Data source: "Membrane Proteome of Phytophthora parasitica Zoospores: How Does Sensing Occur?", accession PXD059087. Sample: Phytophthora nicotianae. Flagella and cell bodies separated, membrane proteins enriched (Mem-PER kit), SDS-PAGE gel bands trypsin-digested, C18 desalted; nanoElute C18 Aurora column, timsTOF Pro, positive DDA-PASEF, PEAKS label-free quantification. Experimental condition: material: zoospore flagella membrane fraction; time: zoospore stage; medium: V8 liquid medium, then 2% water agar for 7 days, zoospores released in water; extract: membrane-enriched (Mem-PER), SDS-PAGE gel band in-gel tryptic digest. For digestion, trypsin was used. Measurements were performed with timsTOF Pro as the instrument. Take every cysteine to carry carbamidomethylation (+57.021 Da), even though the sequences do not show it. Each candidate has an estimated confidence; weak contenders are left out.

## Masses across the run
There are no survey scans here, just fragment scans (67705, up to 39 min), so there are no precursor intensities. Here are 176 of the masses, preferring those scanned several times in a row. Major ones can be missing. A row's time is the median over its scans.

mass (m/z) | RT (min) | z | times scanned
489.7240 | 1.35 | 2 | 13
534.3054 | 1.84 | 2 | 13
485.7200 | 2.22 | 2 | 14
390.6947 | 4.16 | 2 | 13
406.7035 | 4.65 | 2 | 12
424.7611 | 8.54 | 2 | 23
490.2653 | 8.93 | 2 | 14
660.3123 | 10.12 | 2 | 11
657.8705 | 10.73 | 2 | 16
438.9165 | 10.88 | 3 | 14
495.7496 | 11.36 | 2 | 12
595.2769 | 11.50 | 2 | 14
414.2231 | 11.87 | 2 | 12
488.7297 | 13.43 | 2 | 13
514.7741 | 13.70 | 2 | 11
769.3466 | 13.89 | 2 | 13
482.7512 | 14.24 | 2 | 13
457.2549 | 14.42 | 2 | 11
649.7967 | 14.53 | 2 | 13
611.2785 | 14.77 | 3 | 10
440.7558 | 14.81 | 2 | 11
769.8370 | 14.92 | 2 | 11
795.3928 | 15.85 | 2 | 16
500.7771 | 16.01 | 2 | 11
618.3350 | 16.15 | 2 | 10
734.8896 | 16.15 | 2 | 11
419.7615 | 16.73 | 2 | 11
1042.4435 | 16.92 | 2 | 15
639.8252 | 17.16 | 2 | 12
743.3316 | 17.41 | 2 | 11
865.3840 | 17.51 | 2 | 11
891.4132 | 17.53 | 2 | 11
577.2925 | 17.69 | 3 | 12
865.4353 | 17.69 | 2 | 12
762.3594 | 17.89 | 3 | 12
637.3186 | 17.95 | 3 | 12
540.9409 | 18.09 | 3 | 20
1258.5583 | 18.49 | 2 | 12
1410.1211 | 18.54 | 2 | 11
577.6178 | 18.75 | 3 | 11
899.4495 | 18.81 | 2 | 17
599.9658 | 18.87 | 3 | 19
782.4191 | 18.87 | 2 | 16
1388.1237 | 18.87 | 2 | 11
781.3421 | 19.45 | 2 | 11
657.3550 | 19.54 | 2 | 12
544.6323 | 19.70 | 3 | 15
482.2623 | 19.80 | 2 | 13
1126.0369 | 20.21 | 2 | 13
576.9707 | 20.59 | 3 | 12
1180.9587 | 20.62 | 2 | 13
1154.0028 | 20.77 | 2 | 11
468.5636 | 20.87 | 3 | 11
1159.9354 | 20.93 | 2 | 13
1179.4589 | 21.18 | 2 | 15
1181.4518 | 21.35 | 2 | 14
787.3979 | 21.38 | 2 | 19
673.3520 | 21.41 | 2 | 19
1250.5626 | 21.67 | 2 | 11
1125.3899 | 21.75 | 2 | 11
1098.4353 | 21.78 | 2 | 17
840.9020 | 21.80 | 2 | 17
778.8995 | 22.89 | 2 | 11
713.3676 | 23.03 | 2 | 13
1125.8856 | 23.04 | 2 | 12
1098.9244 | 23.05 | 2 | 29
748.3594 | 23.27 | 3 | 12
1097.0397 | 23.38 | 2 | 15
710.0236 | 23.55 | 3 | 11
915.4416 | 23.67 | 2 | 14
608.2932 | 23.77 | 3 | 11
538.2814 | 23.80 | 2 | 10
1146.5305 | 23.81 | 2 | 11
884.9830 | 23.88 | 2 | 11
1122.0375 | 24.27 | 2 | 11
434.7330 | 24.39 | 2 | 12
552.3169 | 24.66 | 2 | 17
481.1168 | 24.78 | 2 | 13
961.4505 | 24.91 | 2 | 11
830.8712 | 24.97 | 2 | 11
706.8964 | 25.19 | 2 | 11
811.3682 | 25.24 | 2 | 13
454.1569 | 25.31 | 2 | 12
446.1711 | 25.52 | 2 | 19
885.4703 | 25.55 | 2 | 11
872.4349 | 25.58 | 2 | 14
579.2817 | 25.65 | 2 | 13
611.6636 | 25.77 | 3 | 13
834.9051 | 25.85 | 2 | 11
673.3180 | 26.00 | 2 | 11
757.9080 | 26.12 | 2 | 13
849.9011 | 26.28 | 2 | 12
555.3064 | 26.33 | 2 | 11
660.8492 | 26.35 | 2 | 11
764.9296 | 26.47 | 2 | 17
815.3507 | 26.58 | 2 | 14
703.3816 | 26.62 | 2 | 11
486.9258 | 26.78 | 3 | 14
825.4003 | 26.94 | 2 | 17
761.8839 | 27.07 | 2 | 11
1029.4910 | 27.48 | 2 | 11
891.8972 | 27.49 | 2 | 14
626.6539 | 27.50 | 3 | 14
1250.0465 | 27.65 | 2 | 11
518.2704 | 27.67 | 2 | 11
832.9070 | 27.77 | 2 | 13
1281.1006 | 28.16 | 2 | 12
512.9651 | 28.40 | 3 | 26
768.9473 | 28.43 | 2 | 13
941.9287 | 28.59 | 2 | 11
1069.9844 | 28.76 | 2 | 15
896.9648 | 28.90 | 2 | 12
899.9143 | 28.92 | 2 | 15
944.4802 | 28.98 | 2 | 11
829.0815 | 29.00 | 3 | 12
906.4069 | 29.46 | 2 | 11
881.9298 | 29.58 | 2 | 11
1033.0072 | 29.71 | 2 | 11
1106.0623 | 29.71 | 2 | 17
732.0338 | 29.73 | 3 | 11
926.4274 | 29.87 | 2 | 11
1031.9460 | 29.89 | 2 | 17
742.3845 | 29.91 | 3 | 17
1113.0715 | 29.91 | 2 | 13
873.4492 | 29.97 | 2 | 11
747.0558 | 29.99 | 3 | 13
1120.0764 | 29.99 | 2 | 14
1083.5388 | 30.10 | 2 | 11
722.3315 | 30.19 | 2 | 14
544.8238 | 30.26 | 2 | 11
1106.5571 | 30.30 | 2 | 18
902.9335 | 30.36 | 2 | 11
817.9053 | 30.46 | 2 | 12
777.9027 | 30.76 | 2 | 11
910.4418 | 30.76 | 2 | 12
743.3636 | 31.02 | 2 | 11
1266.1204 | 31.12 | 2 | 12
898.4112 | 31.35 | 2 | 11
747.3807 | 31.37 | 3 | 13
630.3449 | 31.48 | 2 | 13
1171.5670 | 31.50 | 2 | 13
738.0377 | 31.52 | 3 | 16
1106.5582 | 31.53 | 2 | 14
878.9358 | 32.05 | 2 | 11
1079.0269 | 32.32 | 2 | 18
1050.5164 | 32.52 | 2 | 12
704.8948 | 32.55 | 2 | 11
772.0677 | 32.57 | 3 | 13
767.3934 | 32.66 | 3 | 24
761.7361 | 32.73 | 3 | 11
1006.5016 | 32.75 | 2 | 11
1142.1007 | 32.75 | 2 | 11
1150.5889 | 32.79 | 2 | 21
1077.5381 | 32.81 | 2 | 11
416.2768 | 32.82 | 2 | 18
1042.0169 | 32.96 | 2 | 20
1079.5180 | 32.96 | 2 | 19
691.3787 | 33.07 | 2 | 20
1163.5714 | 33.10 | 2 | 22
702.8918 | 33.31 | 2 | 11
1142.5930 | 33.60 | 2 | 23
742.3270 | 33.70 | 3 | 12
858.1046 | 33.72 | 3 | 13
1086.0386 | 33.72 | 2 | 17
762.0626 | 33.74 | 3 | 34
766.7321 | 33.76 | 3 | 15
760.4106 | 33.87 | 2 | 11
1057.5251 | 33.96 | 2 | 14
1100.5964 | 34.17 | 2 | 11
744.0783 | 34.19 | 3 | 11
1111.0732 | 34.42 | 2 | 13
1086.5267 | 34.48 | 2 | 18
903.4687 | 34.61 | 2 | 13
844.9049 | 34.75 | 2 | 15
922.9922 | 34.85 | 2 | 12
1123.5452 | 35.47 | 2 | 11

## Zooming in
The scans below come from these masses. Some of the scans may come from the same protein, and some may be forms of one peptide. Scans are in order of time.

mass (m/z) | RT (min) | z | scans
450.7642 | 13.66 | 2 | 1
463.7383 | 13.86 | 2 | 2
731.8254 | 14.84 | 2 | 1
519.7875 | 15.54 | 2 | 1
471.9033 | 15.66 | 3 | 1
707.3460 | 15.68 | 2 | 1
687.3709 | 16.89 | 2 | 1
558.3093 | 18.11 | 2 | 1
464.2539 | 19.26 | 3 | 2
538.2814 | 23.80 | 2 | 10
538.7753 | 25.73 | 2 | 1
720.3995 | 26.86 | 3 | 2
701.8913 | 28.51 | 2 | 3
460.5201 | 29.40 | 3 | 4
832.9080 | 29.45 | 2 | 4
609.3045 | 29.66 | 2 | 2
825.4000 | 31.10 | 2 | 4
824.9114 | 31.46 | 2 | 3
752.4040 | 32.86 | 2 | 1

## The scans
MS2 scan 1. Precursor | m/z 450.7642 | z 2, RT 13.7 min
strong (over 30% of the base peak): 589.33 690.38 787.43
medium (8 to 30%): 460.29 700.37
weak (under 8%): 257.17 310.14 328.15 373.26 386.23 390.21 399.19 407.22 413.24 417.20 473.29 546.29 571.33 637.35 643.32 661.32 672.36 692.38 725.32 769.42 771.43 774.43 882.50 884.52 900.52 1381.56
What it could be:
1) LPTESVVR: 99%
Protein: Pyrroline-5-carboxylate reductase catalytic N-terminal domain-containing protein (AM587_10017058, A0A0W8D2X9)
Annotation:
373.26: y3 +VVR
460.29: y4 +S
589.33: y5 +E
690.38: y6 +T
787.43: y7 +P
257.17: y2-NH3
571.33: y5-H2O
769.42: y7-H2O
900.52: precursor
417.20: internal TESV

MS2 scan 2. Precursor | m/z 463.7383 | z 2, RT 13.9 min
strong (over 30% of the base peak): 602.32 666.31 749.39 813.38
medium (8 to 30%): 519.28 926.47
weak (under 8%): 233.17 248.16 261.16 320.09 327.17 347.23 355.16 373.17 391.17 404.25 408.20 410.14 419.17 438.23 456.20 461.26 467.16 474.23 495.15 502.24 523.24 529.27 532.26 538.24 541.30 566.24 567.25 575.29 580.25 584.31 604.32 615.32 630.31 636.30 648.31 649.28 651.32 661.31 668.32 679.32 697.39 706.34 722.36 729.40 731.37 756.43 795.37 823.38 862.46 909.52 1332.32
What it could be:
1) LFM(ox)DGVTK: 99%
Protein: ADP/ATP translocase (AM587_10010352, W2IDF1)
Annotation:
248.16: y2 +TK
347.23: y3 +V
404.25: y4 +G
519.28: y5 +D
666.31: y6 +M(ox)
813.38: y7 +F
261.16: b2 +LF
408.20: b3 +M(ox)
580.25: b5 +DG
679.32: b6 +V
602.32: y6-CH4SO
648.31: y6-H2O
649.28: y6-NH3
749.39: y7-CH4SO
795.37: y7-H2O
615.32: b6-CH4SO
661.31: b6-H2O
233.17: a2
651.32: a6
926.47: precursor
320.09: internal M(ox)DG
410.14: internal FM(ox)D
467.16: internal FM(ox)DG

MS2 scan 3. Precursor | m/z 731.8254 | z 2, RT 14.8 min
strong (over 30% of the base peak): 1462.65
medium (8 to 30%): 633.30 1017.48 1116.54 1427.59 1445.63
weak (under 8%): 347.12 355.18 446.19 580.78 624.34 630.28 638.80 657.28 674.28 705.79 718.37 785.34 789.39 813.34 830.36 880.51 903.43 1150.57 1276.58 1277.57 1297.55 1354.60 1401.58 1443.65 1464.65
What it could be:
1) WCVNNGVGDQASR: 99%
Protein: Pyrroline-5-carboxylate reductase catalytic N-terminal domain-containing protein (AM587_10017058, A0A0W8D2X9)
Annotation:
633.30: y6
789.39: y8 +GV
903.43: y9 +N
1017.48: y10 +N
1116.54: y11 +V
1276.58: y12 +C
638.80: y12 2+
347.12: b2 +WC
446.19: b3 +V
674.28: b5 +NN
830.36: b7 +GV
630.28: y12-NH3 2+
813.34: b7-NH3
1462.65: precursor

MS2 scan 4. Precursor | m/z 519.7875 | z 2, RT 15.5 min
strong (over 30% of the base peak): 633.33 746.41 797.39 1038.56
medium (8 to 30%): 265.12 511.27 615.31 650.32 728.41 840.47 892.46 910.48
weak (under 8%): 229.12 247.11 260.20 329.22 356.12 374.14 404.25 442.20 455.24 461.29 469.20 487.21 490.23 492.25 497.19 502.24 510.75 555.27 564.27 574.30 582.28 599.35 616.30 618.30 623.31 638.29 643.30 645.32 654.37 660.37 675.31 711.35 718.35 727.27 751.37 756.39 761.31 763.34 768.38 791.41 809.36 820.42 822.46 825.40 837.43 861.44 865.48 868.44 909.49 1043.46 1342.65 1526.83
What it could be:
1) KLFMDGVTK: 95%
Protein: ADP/ATP translocase (AM587_10010352, W2IDF1)
Annotation:
404.25: y4
650.32: y6 +MD
797.39: y7 +F
910.48: y8 +L
791.41: b7
892.46: b8 +T
329.22: y3-H2O
618.30: b5-NH3
675.31: b6-NH3
511.27: precursor-NH3 2+
1038.56: precursor

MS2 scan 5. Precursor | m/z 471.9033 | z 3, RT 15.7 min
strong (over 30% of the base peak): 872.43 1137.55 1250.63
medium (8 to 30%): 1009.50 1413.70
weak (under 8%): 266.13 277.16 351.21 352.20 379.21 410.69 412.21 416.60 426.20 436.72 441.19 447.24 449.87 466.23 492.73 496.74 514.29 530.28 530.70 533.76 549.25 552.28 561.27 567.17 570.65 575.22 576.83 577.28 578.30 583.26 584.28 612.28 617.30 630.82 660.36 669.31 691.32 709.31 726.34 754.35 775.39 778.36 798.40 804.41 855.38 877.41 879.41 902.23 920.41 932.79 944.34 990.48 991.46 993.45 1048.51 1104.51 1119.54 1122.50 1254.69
What it could be:
1) YLAGHPDVNWNK: 99%
Protein: Uncharacterized protein (L914_12134, W2N2Q7)
Annotation:
447.24: y3 +WNK
660.36: y5 +VN
775.39: y6 +D
872.43: y7 +P
436.72: y7 2+
1009.50: y8 +H
533.76: y9 2+ +G
1137.55: y10 +A
1250.63: y11 +L
277.16: b2 +YL
754.35: b7
577.28: b10 2+ +VNW
496.74: y8-NH3 2+
1048.51: y9-H2O
1119.54: y10-H2O
617.30: y11-NH3 2+
466.23: precursor-NH3 3+
1413.70: precursor
266.13: internal AGH
426.20: internal PDVN
612.28: internal PDVNW

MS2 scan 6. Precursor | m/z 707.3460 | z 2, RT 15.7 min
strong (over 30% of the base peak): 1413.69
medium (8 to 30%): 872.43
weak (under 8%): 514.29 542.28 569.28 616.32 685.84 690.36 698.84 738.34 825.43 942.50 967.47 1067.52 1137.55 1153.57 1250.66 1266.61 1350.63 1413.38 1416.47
What it could be:
1) YLAGHPDVNWNK: 90%
Protein: Uncharacterized protein (L914_12134, W2N2Q7)
Annotation:
872.43: y7
1137.55: y10 +AGH
569.28: y10 2+
542.28: b5
967.47: b9
698.84: precursor-NH3 2+
1413.69: precursor

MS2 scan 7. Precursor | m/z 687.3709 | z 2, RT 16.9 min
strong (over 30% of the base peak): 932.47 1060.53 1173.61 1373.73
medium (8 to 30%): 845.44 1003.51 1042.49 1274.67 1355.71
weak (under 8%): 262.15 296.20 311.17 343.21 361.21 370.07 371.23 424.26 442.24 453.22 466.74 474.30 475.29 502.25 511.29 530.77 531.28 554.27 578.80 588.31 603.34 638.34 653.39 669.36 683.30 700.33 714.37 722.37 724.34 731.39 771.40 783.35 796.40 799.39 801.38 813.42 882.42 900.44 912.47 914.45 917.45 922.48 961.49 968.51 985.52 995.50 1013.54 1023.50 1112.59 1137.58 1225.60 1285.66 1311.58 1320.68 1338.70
What it could be:
1) VTIGASNQEIVDK: 99%
Protein: Pyrroline-5-carboxylate reductase catalytic N-terminal domain-containing protein (AM587_10017058, A0A0W8D2X9)
Annotation:
361.21: y3 +VDK
474.30: y4 +I
603.34: y5 +E
731.39: y6 +Q
845.44: y7 +N
932.47: y8 +S
466.74: y8 2+
1003.51: y9 +A
502.25: y9 2+
1060.53: y10 +G
530.77: y10 2+
1173.61: y11 +I
1274.67: y12 +T
371.23: b4
771.40: b8
900.44: b9 +E
1013.54: b10 +I
1112.59: b11 +V
714.37: y6-NH3
914.45: y8-H2O
578.80: y11-NH3 2+
296.20: b3-H2O
424.26: b5-H2O
511.29: b6-H2O
882.42: b9-H2O
1373.73: precursor

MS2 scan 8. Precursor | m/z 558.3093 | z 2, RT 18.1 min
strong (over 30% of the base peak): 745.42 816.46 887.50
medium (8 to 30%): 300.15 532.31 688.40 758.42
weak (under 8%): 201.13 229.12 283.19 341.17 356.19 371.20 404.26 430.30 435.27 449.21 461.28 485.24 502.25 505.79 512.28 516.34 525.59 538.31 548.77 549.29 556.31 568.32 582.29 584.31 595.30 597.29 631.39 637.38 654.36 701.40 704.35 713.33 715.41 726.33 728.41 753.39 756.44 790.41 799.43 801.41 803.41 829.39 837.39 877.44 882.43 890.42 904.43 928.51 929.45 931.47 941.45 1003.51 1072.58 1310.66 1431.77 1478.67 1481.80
What it could be:
1) DLAAGGVAGGISK: 99%
Protein: ADP/ATP translocase (AM587_10010352, W2IDF1)
Annotation:
404.26: y4
461.28: y5 +G
532.31: y6 +A
631.39: y7 +V
688.40: y8 +G
745.42: y9 +G
816.46: y10 +A
887.50: y11 +A
229.12: b2 +DL
300.15: b3 +A
371.20: b4 +A
485.24: b6 +GG
584.31: b7 +V
728.41: y9-NH3
799.43: y10-NH3
556.31: a7

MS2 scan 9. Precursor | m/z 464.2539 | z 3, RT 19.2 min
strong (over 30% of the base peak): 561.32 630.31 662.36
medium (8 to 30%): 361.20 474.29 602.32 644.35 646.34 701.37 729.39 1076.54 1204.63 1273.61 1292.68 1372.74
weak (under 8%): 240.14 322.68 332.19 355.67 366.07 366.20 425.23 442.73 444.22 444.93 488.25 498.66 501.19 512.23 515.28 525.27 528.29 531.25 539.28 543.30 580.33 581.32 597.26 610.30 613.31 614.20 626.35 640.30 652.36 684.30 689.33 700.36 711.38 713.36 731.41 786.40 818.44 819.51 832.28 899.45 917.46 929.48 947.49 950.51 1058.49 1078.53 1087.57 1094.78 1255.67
What it could be:
1) VSKEQ(deam)GVTSLWR: 98%
Protein: ADP/ATP translocase (AM587_10010352, W2IDF1)
Annotation:
361.20: y2 +WR
474.29: y3 +L
561.32: y4 +S
662.36: y5 +T
818.44: y7 +GV
947.49: y8 +Q(deam)
1076.54: y9 +E
1204.63: y10 +K
646.34: y11 2+ +S
630.31: b6
729.39: b7 +V
917.46: b9 +TS
543.30: y4-H2O
644.35: y5-H2O
322.68: y5-H2O 2+
929.48: y8-H2O
899.45: b9-H2O
602.32: a6
488.25: internal TSLW

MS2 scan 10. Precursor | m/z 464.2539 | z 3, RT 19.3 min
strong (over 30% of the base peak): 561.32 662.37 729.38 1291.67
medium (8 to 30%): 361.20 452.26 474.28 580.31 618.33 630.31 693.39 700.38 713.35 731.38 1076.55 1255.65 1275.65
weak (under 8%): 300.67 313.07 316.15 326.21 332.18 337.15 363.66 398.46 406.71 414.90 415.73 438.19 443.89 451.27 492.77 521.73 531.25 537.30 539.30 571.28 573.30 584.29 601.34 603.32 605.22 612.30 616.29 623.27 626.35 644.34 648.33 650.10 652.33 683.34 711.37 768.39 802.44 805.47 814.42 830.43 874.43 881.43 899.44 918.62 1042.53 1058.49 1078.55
Same precursor as scan 9 and at about the same time. Shared peaks include that scan's b6, b7, y2, y3, y4, y5 and y9.
What it could be:
1) VSKEQ(deam)GVTSLWR: 98%
Protein: ADP/ATP translocase (AM587_10010352, W2IDF1)
Annotation:
361.20: y2 +WR
474.28: y3 +L
561.32: y4 +S
662.37: y5 +T
1076.55: y9
1291.67: y11 +SK
573.30: b5
630.31: b6 +G
729.38: b7 +V
830.43: b8 +T
612.30: b6-H2O
711.37: b7-H2O
406.71: b8-H2O 2+
899.44: b9-H2O
802.44: a8

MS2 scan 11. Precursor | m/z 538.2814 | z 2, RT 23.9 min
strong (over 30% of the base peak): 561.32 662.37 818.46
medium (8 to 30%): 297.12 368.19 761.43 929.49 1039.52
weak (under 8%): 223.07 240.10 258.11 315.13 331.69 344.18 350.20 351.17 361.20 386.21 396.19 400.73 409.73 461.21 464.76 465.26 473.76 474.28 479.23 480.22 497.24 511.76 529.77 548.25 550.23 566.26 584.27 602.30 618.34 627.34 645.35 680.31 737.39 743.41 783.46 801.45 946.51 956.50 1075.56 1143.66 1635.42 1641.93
Against scan 9, the neutral mass is about 315.19 Da lighter. Recurring here: that scan's y2, y4, y5 and y7. Moved by the same mass: that scan's b6 to 315.13 (b3 here).
What it could be:
1) EQGVTSLWR: 99%
Protein: ADP/ATP translocase (AM587_10010352, W2IDF1)
Annotation:
361.20: y2 +WR
561.32: y4 +SL
662.37: y5 +T
761.43: y6 +V
818.46: y7 +G
409.73: y7 2+
946.51: y8 +Q
473.76: y8 2+
258.11: b2 +EQ
315.13: b3 +G
400.73: y7-H2O 2+
929.49: y8-NH3
464.76: y8-H2O 2+
240.10: b2-H2O
297.12: b3-H2O
396.19: b4-H2O
497.24: b5-H2O
584.27: b6-H2O
529.77: precursor-NH3 2+
1075.56: precursor
386.21: internal QGVT

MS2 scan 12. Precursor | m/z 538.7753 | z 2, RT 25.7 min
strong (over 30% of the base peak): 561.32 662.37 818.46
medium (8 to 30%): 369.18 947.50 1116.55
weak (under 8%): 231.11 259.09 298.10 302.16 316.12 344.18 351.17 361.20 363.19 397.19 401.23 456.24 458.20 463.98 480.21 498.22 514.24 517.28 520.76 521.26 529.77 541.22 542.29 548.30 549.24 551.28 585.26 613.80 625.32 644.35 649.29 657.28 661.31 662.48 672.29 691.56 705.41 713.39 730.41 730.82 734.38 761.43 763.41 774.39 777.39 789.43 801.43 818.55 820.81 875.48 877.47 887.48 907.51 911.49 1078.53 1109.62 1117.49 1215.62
Against scan 11, this peptide measures about 0.99 Da heavier. Recurring here: scan 11's y2, y4, y5, y6 and y7. Moved by the same mass: that scan's b2 to 259.09, b3 to 316.12, y8 to 947.50.
What it could be:
1) EQ(deam)GVTSLWR: 99%
Protein: ADP/ATP translocase (AM587_10010352, W2IDF1)
Annotation:
361.20: y2 +WR
561.32: y4 +SL
662.37: y5 +T
761.43: y6 +V
818.46: y7 +G
947.50: y8 +Q(deam)
259.09: b2 +EQ(deam)
316.12: b3 +G
344.18: y2-NH3
644.35: y5-H2O
801.43: y7-NH3
498.22: b5-H2O
585.26: b6-H2O
529.77: precursor-H2O 2+

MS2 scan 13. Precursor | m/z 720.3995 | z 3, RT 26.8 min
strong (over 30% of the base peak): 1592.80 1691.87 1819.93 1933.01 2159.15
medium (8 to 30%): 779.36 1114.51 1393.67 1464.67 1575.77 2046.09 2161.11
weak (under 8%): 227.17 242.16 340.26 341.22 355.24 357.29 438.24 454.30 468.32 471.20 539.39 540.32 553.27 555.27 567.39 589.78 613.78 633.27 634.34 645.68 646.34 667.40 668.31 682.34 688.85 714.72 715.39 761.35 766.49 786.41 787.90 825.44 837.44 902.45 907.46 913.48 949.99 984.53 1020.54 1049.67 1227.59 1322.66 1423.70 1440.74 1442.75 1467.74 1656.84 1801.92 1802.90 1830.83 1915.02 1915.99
What it could be:
1) LLLQVQAASSQIKPEDQYK: 99%
Protein: ADP/ATP translocase (AM587_10010352, W2IDF1)
Annotation:
438.24: y3 +QYK
779.36: y6 +PED
907.46: y7 +K
1020.54: y8 +I
1322.66: y11 +SSQ
1592.80: y14 +QAA
1691.87: y15 +V
1819.93: y16 +Q
1933.01: y17 +L
2046.09: y18 +L
227.17: b2 +LL
340.26: b3 +L
468.32: b4 +Q
567.39: b5 +V
766.49: b7 +QA
761.35: y6-H2O
688.85: y12-NH3 2+
1575.77: y14-NH3
787.90: y14-H2O 2+
837.44: y15-H2O 2+
1801.92: y16-H2O
1802.90: y16-NH3
1915.02: y17-H2O
1915.99: y17-NH3
539.39: a5
714.72: precursor-NH3 3+
341.22: internal LQV
454.30: internal LLQV

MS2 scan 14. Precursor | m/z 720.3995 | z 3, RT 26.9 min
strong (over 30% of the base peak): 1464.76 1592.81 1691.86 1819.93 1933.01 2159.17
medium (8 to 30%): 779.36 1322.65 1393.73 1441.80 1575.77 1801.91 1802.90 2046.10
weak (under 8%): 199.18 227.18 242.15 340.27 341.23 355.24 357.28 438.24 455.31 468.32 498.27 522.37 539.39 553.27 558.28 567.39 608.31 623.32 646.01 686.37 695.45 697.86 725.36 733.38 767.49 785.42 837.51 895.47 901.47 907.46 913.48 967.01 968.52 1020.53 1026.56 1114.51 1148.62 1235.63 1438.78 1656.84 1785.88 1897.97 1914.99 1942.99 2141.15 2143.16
Same precursor as scan 13 and at about the same time. Shared peaks include scan 13's y7, y8, y11, y14, y15, y16, y17 and y18.
What it could be:
1) LLLQVQAASSQIKPEDQYK: 99%
Protein: ADP/ATP translocase (AM587_10010352, W2IDF1)
Annotation:
438.24: y3 +QYK
553.27: y4 +D
779.36: y6 +PE
907.46: y7 +K
1020.53: y8 +I
1235.63: y10 +SQ
1322.65: y11 +S
1464.76: y13 +AA
1592.81: y14 +Q
1691.86: y15 +V
1819.93: y16 +Q
1933.01: y17 +L
967.01: y17 2+
2046.10: y18 +L
227.18: b2 +LL
340.27: b3 +L
468.32: b4 +Q
567.39: b5 +V
695.45: b6 +Q
1575.77: y14-NH3
1801.91: y16-H2O
1802.90: y16-NH3
901.47: y16-H2O 2+
1914.99: y17-H2O
199.18: a2
2159.17: precursor
242.15: internal LQ
355.24: internal LLQ

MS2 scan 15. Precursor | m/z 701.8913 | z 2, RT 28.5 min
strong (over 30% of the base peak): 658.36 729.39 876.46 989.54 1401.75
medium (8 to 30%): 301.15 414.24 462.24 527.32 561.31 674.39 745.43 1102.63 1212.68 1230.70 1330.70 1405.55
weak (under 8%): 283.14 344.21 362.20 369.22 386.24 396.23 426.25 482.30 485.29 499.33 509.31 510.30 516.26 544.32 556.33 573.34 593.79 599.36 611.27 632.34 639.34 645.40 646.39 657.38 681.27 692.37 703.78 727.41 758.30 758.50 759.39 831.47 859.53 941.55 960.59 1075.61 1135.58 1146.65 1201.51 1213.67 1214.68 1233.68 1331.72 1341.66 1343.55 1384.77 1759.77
What it could be:
1) APSADTTLGLLGTGK selected as M+1: 70%
Protein: Pyrroline-5-carboxylate reductase catalytic N-terminal domain-containing protein (AM587_10017058, A0A0W8D2X9), if the peptide is right
Annotation:
362.20: y4
645.40: y7 +GLL
859.53: y9 +TL
960.59: y10 +T
1075.61: y11 +D
1146.65: y12 +A
1233.68: y13 +S
1330.70: y14 +P
692.37: precursor-H2O 2+

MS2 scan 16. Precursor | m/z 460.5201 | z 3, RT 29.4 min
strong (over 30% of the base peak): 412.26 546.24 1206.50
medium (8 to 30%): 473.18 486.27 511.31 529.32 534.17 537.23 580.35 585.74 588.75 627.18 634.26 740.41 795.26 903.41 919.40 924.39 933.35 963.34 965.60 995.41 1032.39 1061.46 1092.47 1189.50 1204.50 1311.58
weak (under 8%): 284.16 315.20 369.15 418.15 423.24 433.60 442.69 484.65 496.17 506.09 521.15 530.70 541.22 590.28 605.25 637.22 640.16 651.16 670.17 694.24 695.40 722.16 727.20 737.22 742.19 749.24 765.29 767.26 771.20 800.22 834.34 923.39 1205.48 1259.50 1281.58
What it could be: unassigned

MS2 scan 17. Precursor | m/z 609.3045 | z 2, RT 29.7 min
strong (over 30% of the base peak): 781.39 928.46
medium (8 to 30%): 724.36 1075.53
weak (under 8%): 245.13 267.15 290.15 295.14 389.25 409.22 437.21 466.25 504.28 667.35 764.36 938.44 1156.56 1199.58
What it could be:
1) AAFFGGYDTLR: 99%
Protein: ADP/ATP translocase (AM587_10010352, W2IDF1)
Annotation:
389.25: y3 +TLR
504.28: y4 +D
667.35: y5 +Y
724.36: y6 +G
781.39: y7 +G
928.46: y8 +F
1075.53: y9 +F
290.15: b3 +AAF
764.36: y7-NH3
267.15: internal FF-CO
295.14: internal FF

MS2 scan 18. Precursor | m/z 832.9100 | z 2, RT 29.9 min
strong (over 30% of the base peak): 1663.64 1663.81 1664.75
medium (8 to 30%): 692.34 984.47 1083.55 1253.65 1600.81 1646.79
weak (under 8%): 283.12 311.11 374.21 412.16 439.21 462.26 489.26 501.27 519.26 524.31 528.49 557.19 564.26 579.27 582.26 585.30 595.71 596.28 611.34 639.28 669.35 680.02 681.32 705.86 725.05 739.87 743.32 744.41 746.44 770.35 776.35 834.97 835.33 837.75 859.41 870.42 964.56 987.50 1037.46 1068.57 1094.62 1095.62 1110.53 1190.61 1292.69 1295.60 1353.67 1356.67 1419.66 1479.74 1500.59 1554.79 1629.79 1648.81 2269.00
What it could be:
1) M(ox)YTGLVNCVSTIYK: 99%
Protein: ADP/ATP translocase (AM587_10010352, W2IDF1)
Annotation:
524.31: y4
611.34: y5 +S
870.42: y7 +CV
984.47: y8 +N
1083.55: y9 +V
1253.65: y11 +GL
311.11: b2 +M(ox)Y
412.16: b3 +T
582.26: b5 +GL
681.32: b6 +V
669.35: y12-NH3 2+
564.26: b5-H2O
1037.46: b9-NH3

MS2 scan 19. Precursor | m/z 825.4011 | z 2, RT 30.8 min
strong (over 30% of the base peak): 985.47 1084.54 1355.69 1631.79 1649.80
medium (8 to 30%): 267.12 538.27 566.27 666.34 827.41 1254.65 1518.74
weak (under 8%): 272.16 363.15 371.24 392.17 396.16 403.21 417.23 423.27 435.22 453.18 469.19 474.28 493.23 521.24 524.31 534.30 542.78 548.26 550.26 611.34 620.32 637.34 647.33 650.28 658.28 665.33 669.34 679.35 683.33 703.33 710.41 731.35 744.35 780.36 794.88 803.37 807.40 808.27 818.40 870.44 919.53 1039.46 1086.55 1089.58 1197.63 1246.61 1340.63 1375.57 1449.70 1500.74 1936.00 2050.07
Relative to scan 18, this peptide measures about 15.02 Da lighter. Shared peaks include that scan's y4, y5 and y7.
What it could be:
1) MYTGLVN(deam)CVSTIYK: 99%
Protein: ADP/ATP translocase (AM587_10010352, W2IDF1)
Annotation:
524.31: y4
611.34: y5 +S
710.41: y6 +V
870.44: y7 +C
985.47: y8 +N(deam)
493.23: y8 2+
1084.54: y9 +V
542.78: y9 2+
1197.63: y10 +L
1254.65: y11 +G
1355.69: y12 +T
1518.74: y13 +Y
396.16: b3 +MYT
453.18: b4 +G
566.27: b5 +L
665.33: b6 +V
780.36: b7 +N(deam)
1039.46: b9 +CV
1340.63: b12 +STI
669.34: y12-H2O 2+
1500.74: y13-H2O
548.26: b5-H2O
647.33: b6-H2O
267.12: a2
538.27: a5
637.34: a6
1649.80: precursor
272.16: internal TGL

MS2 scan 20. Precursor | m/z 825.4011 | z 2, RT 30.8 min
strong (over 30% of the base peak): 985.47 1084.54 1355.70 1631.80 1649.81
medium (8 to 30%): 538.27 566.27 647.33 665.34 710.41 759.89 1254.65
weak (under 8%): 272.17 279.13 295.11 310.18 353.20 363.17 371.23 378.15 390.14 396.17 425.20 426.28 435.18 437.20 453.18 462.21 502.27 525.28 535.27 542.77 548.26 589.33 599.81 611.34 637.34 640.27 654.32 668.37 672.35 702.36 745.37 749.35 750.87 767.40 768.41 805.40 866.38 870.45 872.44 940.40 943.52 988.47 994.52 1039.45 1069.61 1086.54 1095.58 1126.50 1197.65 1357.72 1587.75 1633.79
The same precursor as scan 19 and at about the same time. The peaks in common include scan 19's y6, y7, y8, y9, y9 2+, y10, y11 and y12.
What it could be:
1) MYTGLVN(deam)CVSTIYK: 99%
Protein: ADP/ATP translocase (AM587_10010352, W2IDF1)
Annotation:
310.18: y2 +YK
611.34: y5 +STI
710.41: y6 +V
870.45: y7 +C
985.47: y8 +N(deam)
1084.54: y9 +V
542.77: y9 2+
1197.65: y10 +L
1254.65: y11 +G
1355.70: y12 +T
759.89: y13 2+ +Y
295.11: b2 +MY
396.17: b3 +T
453.18: b4 +G
566.27: b5 +L
665.34: b6 +V
940.40: b8 +N(deam)C
1039.45: b9 +V
1126.50: b10 +S
750.87: y13-H2O 2+
378.15: b3-H2O
548.26: b5-H2O
647.33: b6-H2O
538.27: a5
637.34: a6
1649.81: precursor
371.23: internal TGLV

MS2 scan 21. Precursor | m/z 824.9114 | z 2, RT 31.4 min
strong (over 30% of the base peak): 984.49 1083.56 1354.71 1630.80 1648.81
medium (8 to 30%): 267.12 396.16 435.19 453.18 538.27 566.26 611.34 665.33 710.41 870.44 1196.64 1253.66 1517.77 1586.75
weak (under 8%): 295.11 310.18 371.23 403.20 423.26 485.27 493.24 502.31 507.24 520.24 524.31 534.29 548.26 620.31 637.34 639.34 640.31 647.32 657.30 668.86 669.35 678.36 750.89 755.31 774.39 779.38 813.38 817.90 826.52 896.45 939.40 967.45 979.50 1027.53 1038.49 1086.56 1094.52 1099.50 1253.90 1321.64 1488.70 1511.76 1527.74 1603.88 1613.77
Compared with scan 19, this peptide measures about 0.98 Da lighter. The peaks in common include scan 19's b3, b4, b5, b6, y4, y5, y6 and y7. Moved by the same mass: that scan's b7 to 779.38, b9 to 1038.49, y8 to 984.49, y9 to 1083.56, y10 to 1196.64.
What it could be:
1) MYTGLVNCVSTIYK: 99%
Protein: ADP/ATP translocase (AM587_10010352, W2IDF1)
Annotation:
310.18: y2 +YK
423.26: y3 +I
524.31: y4 +T
611.34: y5 +S
710.41: y6 +V
870.44: y7 +C
984.49: y8 +N
1083.56: y9 +V
1196.64: y10 +L
1253.66: y11 +G
1354.71: y12 +T
1517.77: y13 +Y
295.11: b2 +MY
396.16: b3 +T
453.18: b4 +G
566.26: b5 +L
665.33: b6 +V
779.38: b7 +N
939.40: b8 +C
1038.49: b9 +V
967.45: y8-NH3
668.86: y12-H2O 2+
669.35: y12-NH3 2+
548.26: b5-H2O
647.32: b6-H2O
1321.64: b12-H2O
267.12: a2
538.27: a5
637.34: a6
1648.81: precursor
371.23: internal TGLV

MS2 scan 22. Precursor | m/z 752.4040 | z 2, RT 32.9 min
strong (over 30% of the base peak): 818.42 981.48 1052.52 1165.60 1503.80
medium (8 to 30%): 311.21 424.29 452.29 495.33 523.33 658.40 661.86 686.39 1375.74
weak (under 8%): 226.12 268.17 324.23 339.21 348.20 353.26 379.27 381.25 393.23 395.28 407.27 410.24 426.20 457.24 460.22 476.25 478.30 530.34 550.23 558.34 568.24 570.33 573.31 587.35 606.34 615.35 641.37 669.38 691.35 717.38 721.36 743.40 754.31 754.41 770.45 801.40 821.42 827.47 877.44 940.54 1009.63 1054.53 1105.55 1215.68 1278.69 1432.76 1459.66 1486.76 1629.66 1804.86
What it could be:
1) AGPILAYPDNVFAR: 99%
Protein: Pyrroline-5-carboxylate reductase catalytic N-terminal domain-containing protein (AM587_10017058, A0A0W8D2X9)
Annotation:
393.23: y3 +FAR
606.34: y5 +NV
721.36: y6 +D
818.42: y7 +P
981.48: y8 +Y
1052.52: y9 +A
1165.60: y10 +L
1278.69: y11 +I
1375.74: y12 +P
1432.76: y13 +G
452.29: b5
523.33: b6 +A
686.39: b7 +Y
801.40: y7-NH3
424.29: a5
495.33: a6
658.40: a7
743.40: precursor-H2O 2+
1503.80: precursor
268.17: internal GPI
324.23: internal PIL
381.25: internal GPIL
426.20: internal PDNV
558.34: internal PILAY

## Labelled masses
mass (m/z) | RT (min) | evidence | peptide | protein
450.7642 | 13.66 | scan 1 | LPTESVVR | Pyrroline-5-carboxylate reductase catalytic N-terminal domain-containing protein (A0A0W8D2X9)
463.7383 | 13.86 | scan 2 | LFM(ox)DGVTK | ADP/ATP translocase (W2IDF1)
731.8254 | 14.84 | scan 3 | WCVNNGVGDQASR | Pyrroline-5-carboxylate reductase catalytic N-terminal domain-containing protein (A0A0W8D2X9)
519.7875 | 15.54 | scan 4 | KLFMDGVTK | ADP/ATP translocase (W2IDF1)
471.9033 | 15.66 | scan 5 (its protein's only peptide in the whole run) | YLAGHPDVNWNK | Uncharacterized protein (W2N2Q7) (rests on one peptide)
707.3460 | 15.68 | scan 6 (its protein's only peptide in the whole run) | YLAGHPDVNWNK | Uncharacterized protein (W2N2Q7) (rests on one peptide)
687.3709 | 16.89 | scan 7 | VTIGASNQEIVDK | Pyrroline-5-carboxylate reductase catalytic N-terminal domain-containing protein (A0A0W8D2X9)
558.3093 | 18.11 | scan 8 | DLAAGGVAGGISK | ADP/ATP translocase (W2IDF1)
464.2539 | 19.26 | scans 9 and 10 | VSKEQ(deam)GVTSLWR | ADP/ATP translocase (W2IDF1)
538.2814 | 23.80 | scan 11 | EQGVTSLWR | ADP/ATP translocase (W2IDF1)
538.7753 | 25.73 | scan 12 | EQ(deam)GVTSLWR | ADP/ATP translocase (W2IDF1)
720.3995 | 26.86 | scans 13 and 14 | LLLQVQAASSQIKPEDQYK | ADP/ATP translocase (W2IDF1)
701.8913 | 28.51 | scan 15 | APSADTTLGLLGTGK selected as M+1 (uncertain) | Pyrroline-5-carboxylate reductase catalytic N-terminal domain-containing protein (A0A0W8D2X9), if the peptide is right
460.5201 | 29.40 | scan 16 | unknown | -
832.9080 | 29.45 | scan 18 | M(ox)YTGLVNCVSTIYK | ADP/ATP translocase (W2IDF1)
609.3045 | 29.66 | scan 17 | AAFFGGYDTLR | ADP/ATP translocase (W2IDF1)
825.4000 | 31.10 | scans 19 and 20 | MYTGLVN(deam)CVSTIYK | ADP/ATP translocase (W2IDF1)
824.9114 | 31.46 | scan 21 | MYTGLVNCVSTIYK | ADP/ATP translocase (W2IDF1)
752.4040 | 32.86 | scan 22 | AGPILAYPDNVFAR | Pyrroline-5-carboxylate reductase catalytic N-terminal domain-containing protein (A0A0W8D2X9)

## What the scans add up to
- Scans 1, 3, 7 and 22: 4 peptides of Pyrroline-5-carboxylate reductase catalytic N-terminal domain-containing protein (AM587_10017058, A0A0W8D2X9). These scans cover residues 57-69, 114-121, 132-145 and 186-198 of its 272 residues. Scan 15 may belong here too.
- Scans 2, 4, 8, 9, 10, 11, 12, 13, 14, 17, 18, 19, 20 and 21: 8 peptides of ADP/ATP translocase (AM587_10010352, W2IDF1). These scans cover residues 25-37, 48-66, 75-86, 111-119, 165-178 and 201-211 of its 310 residues.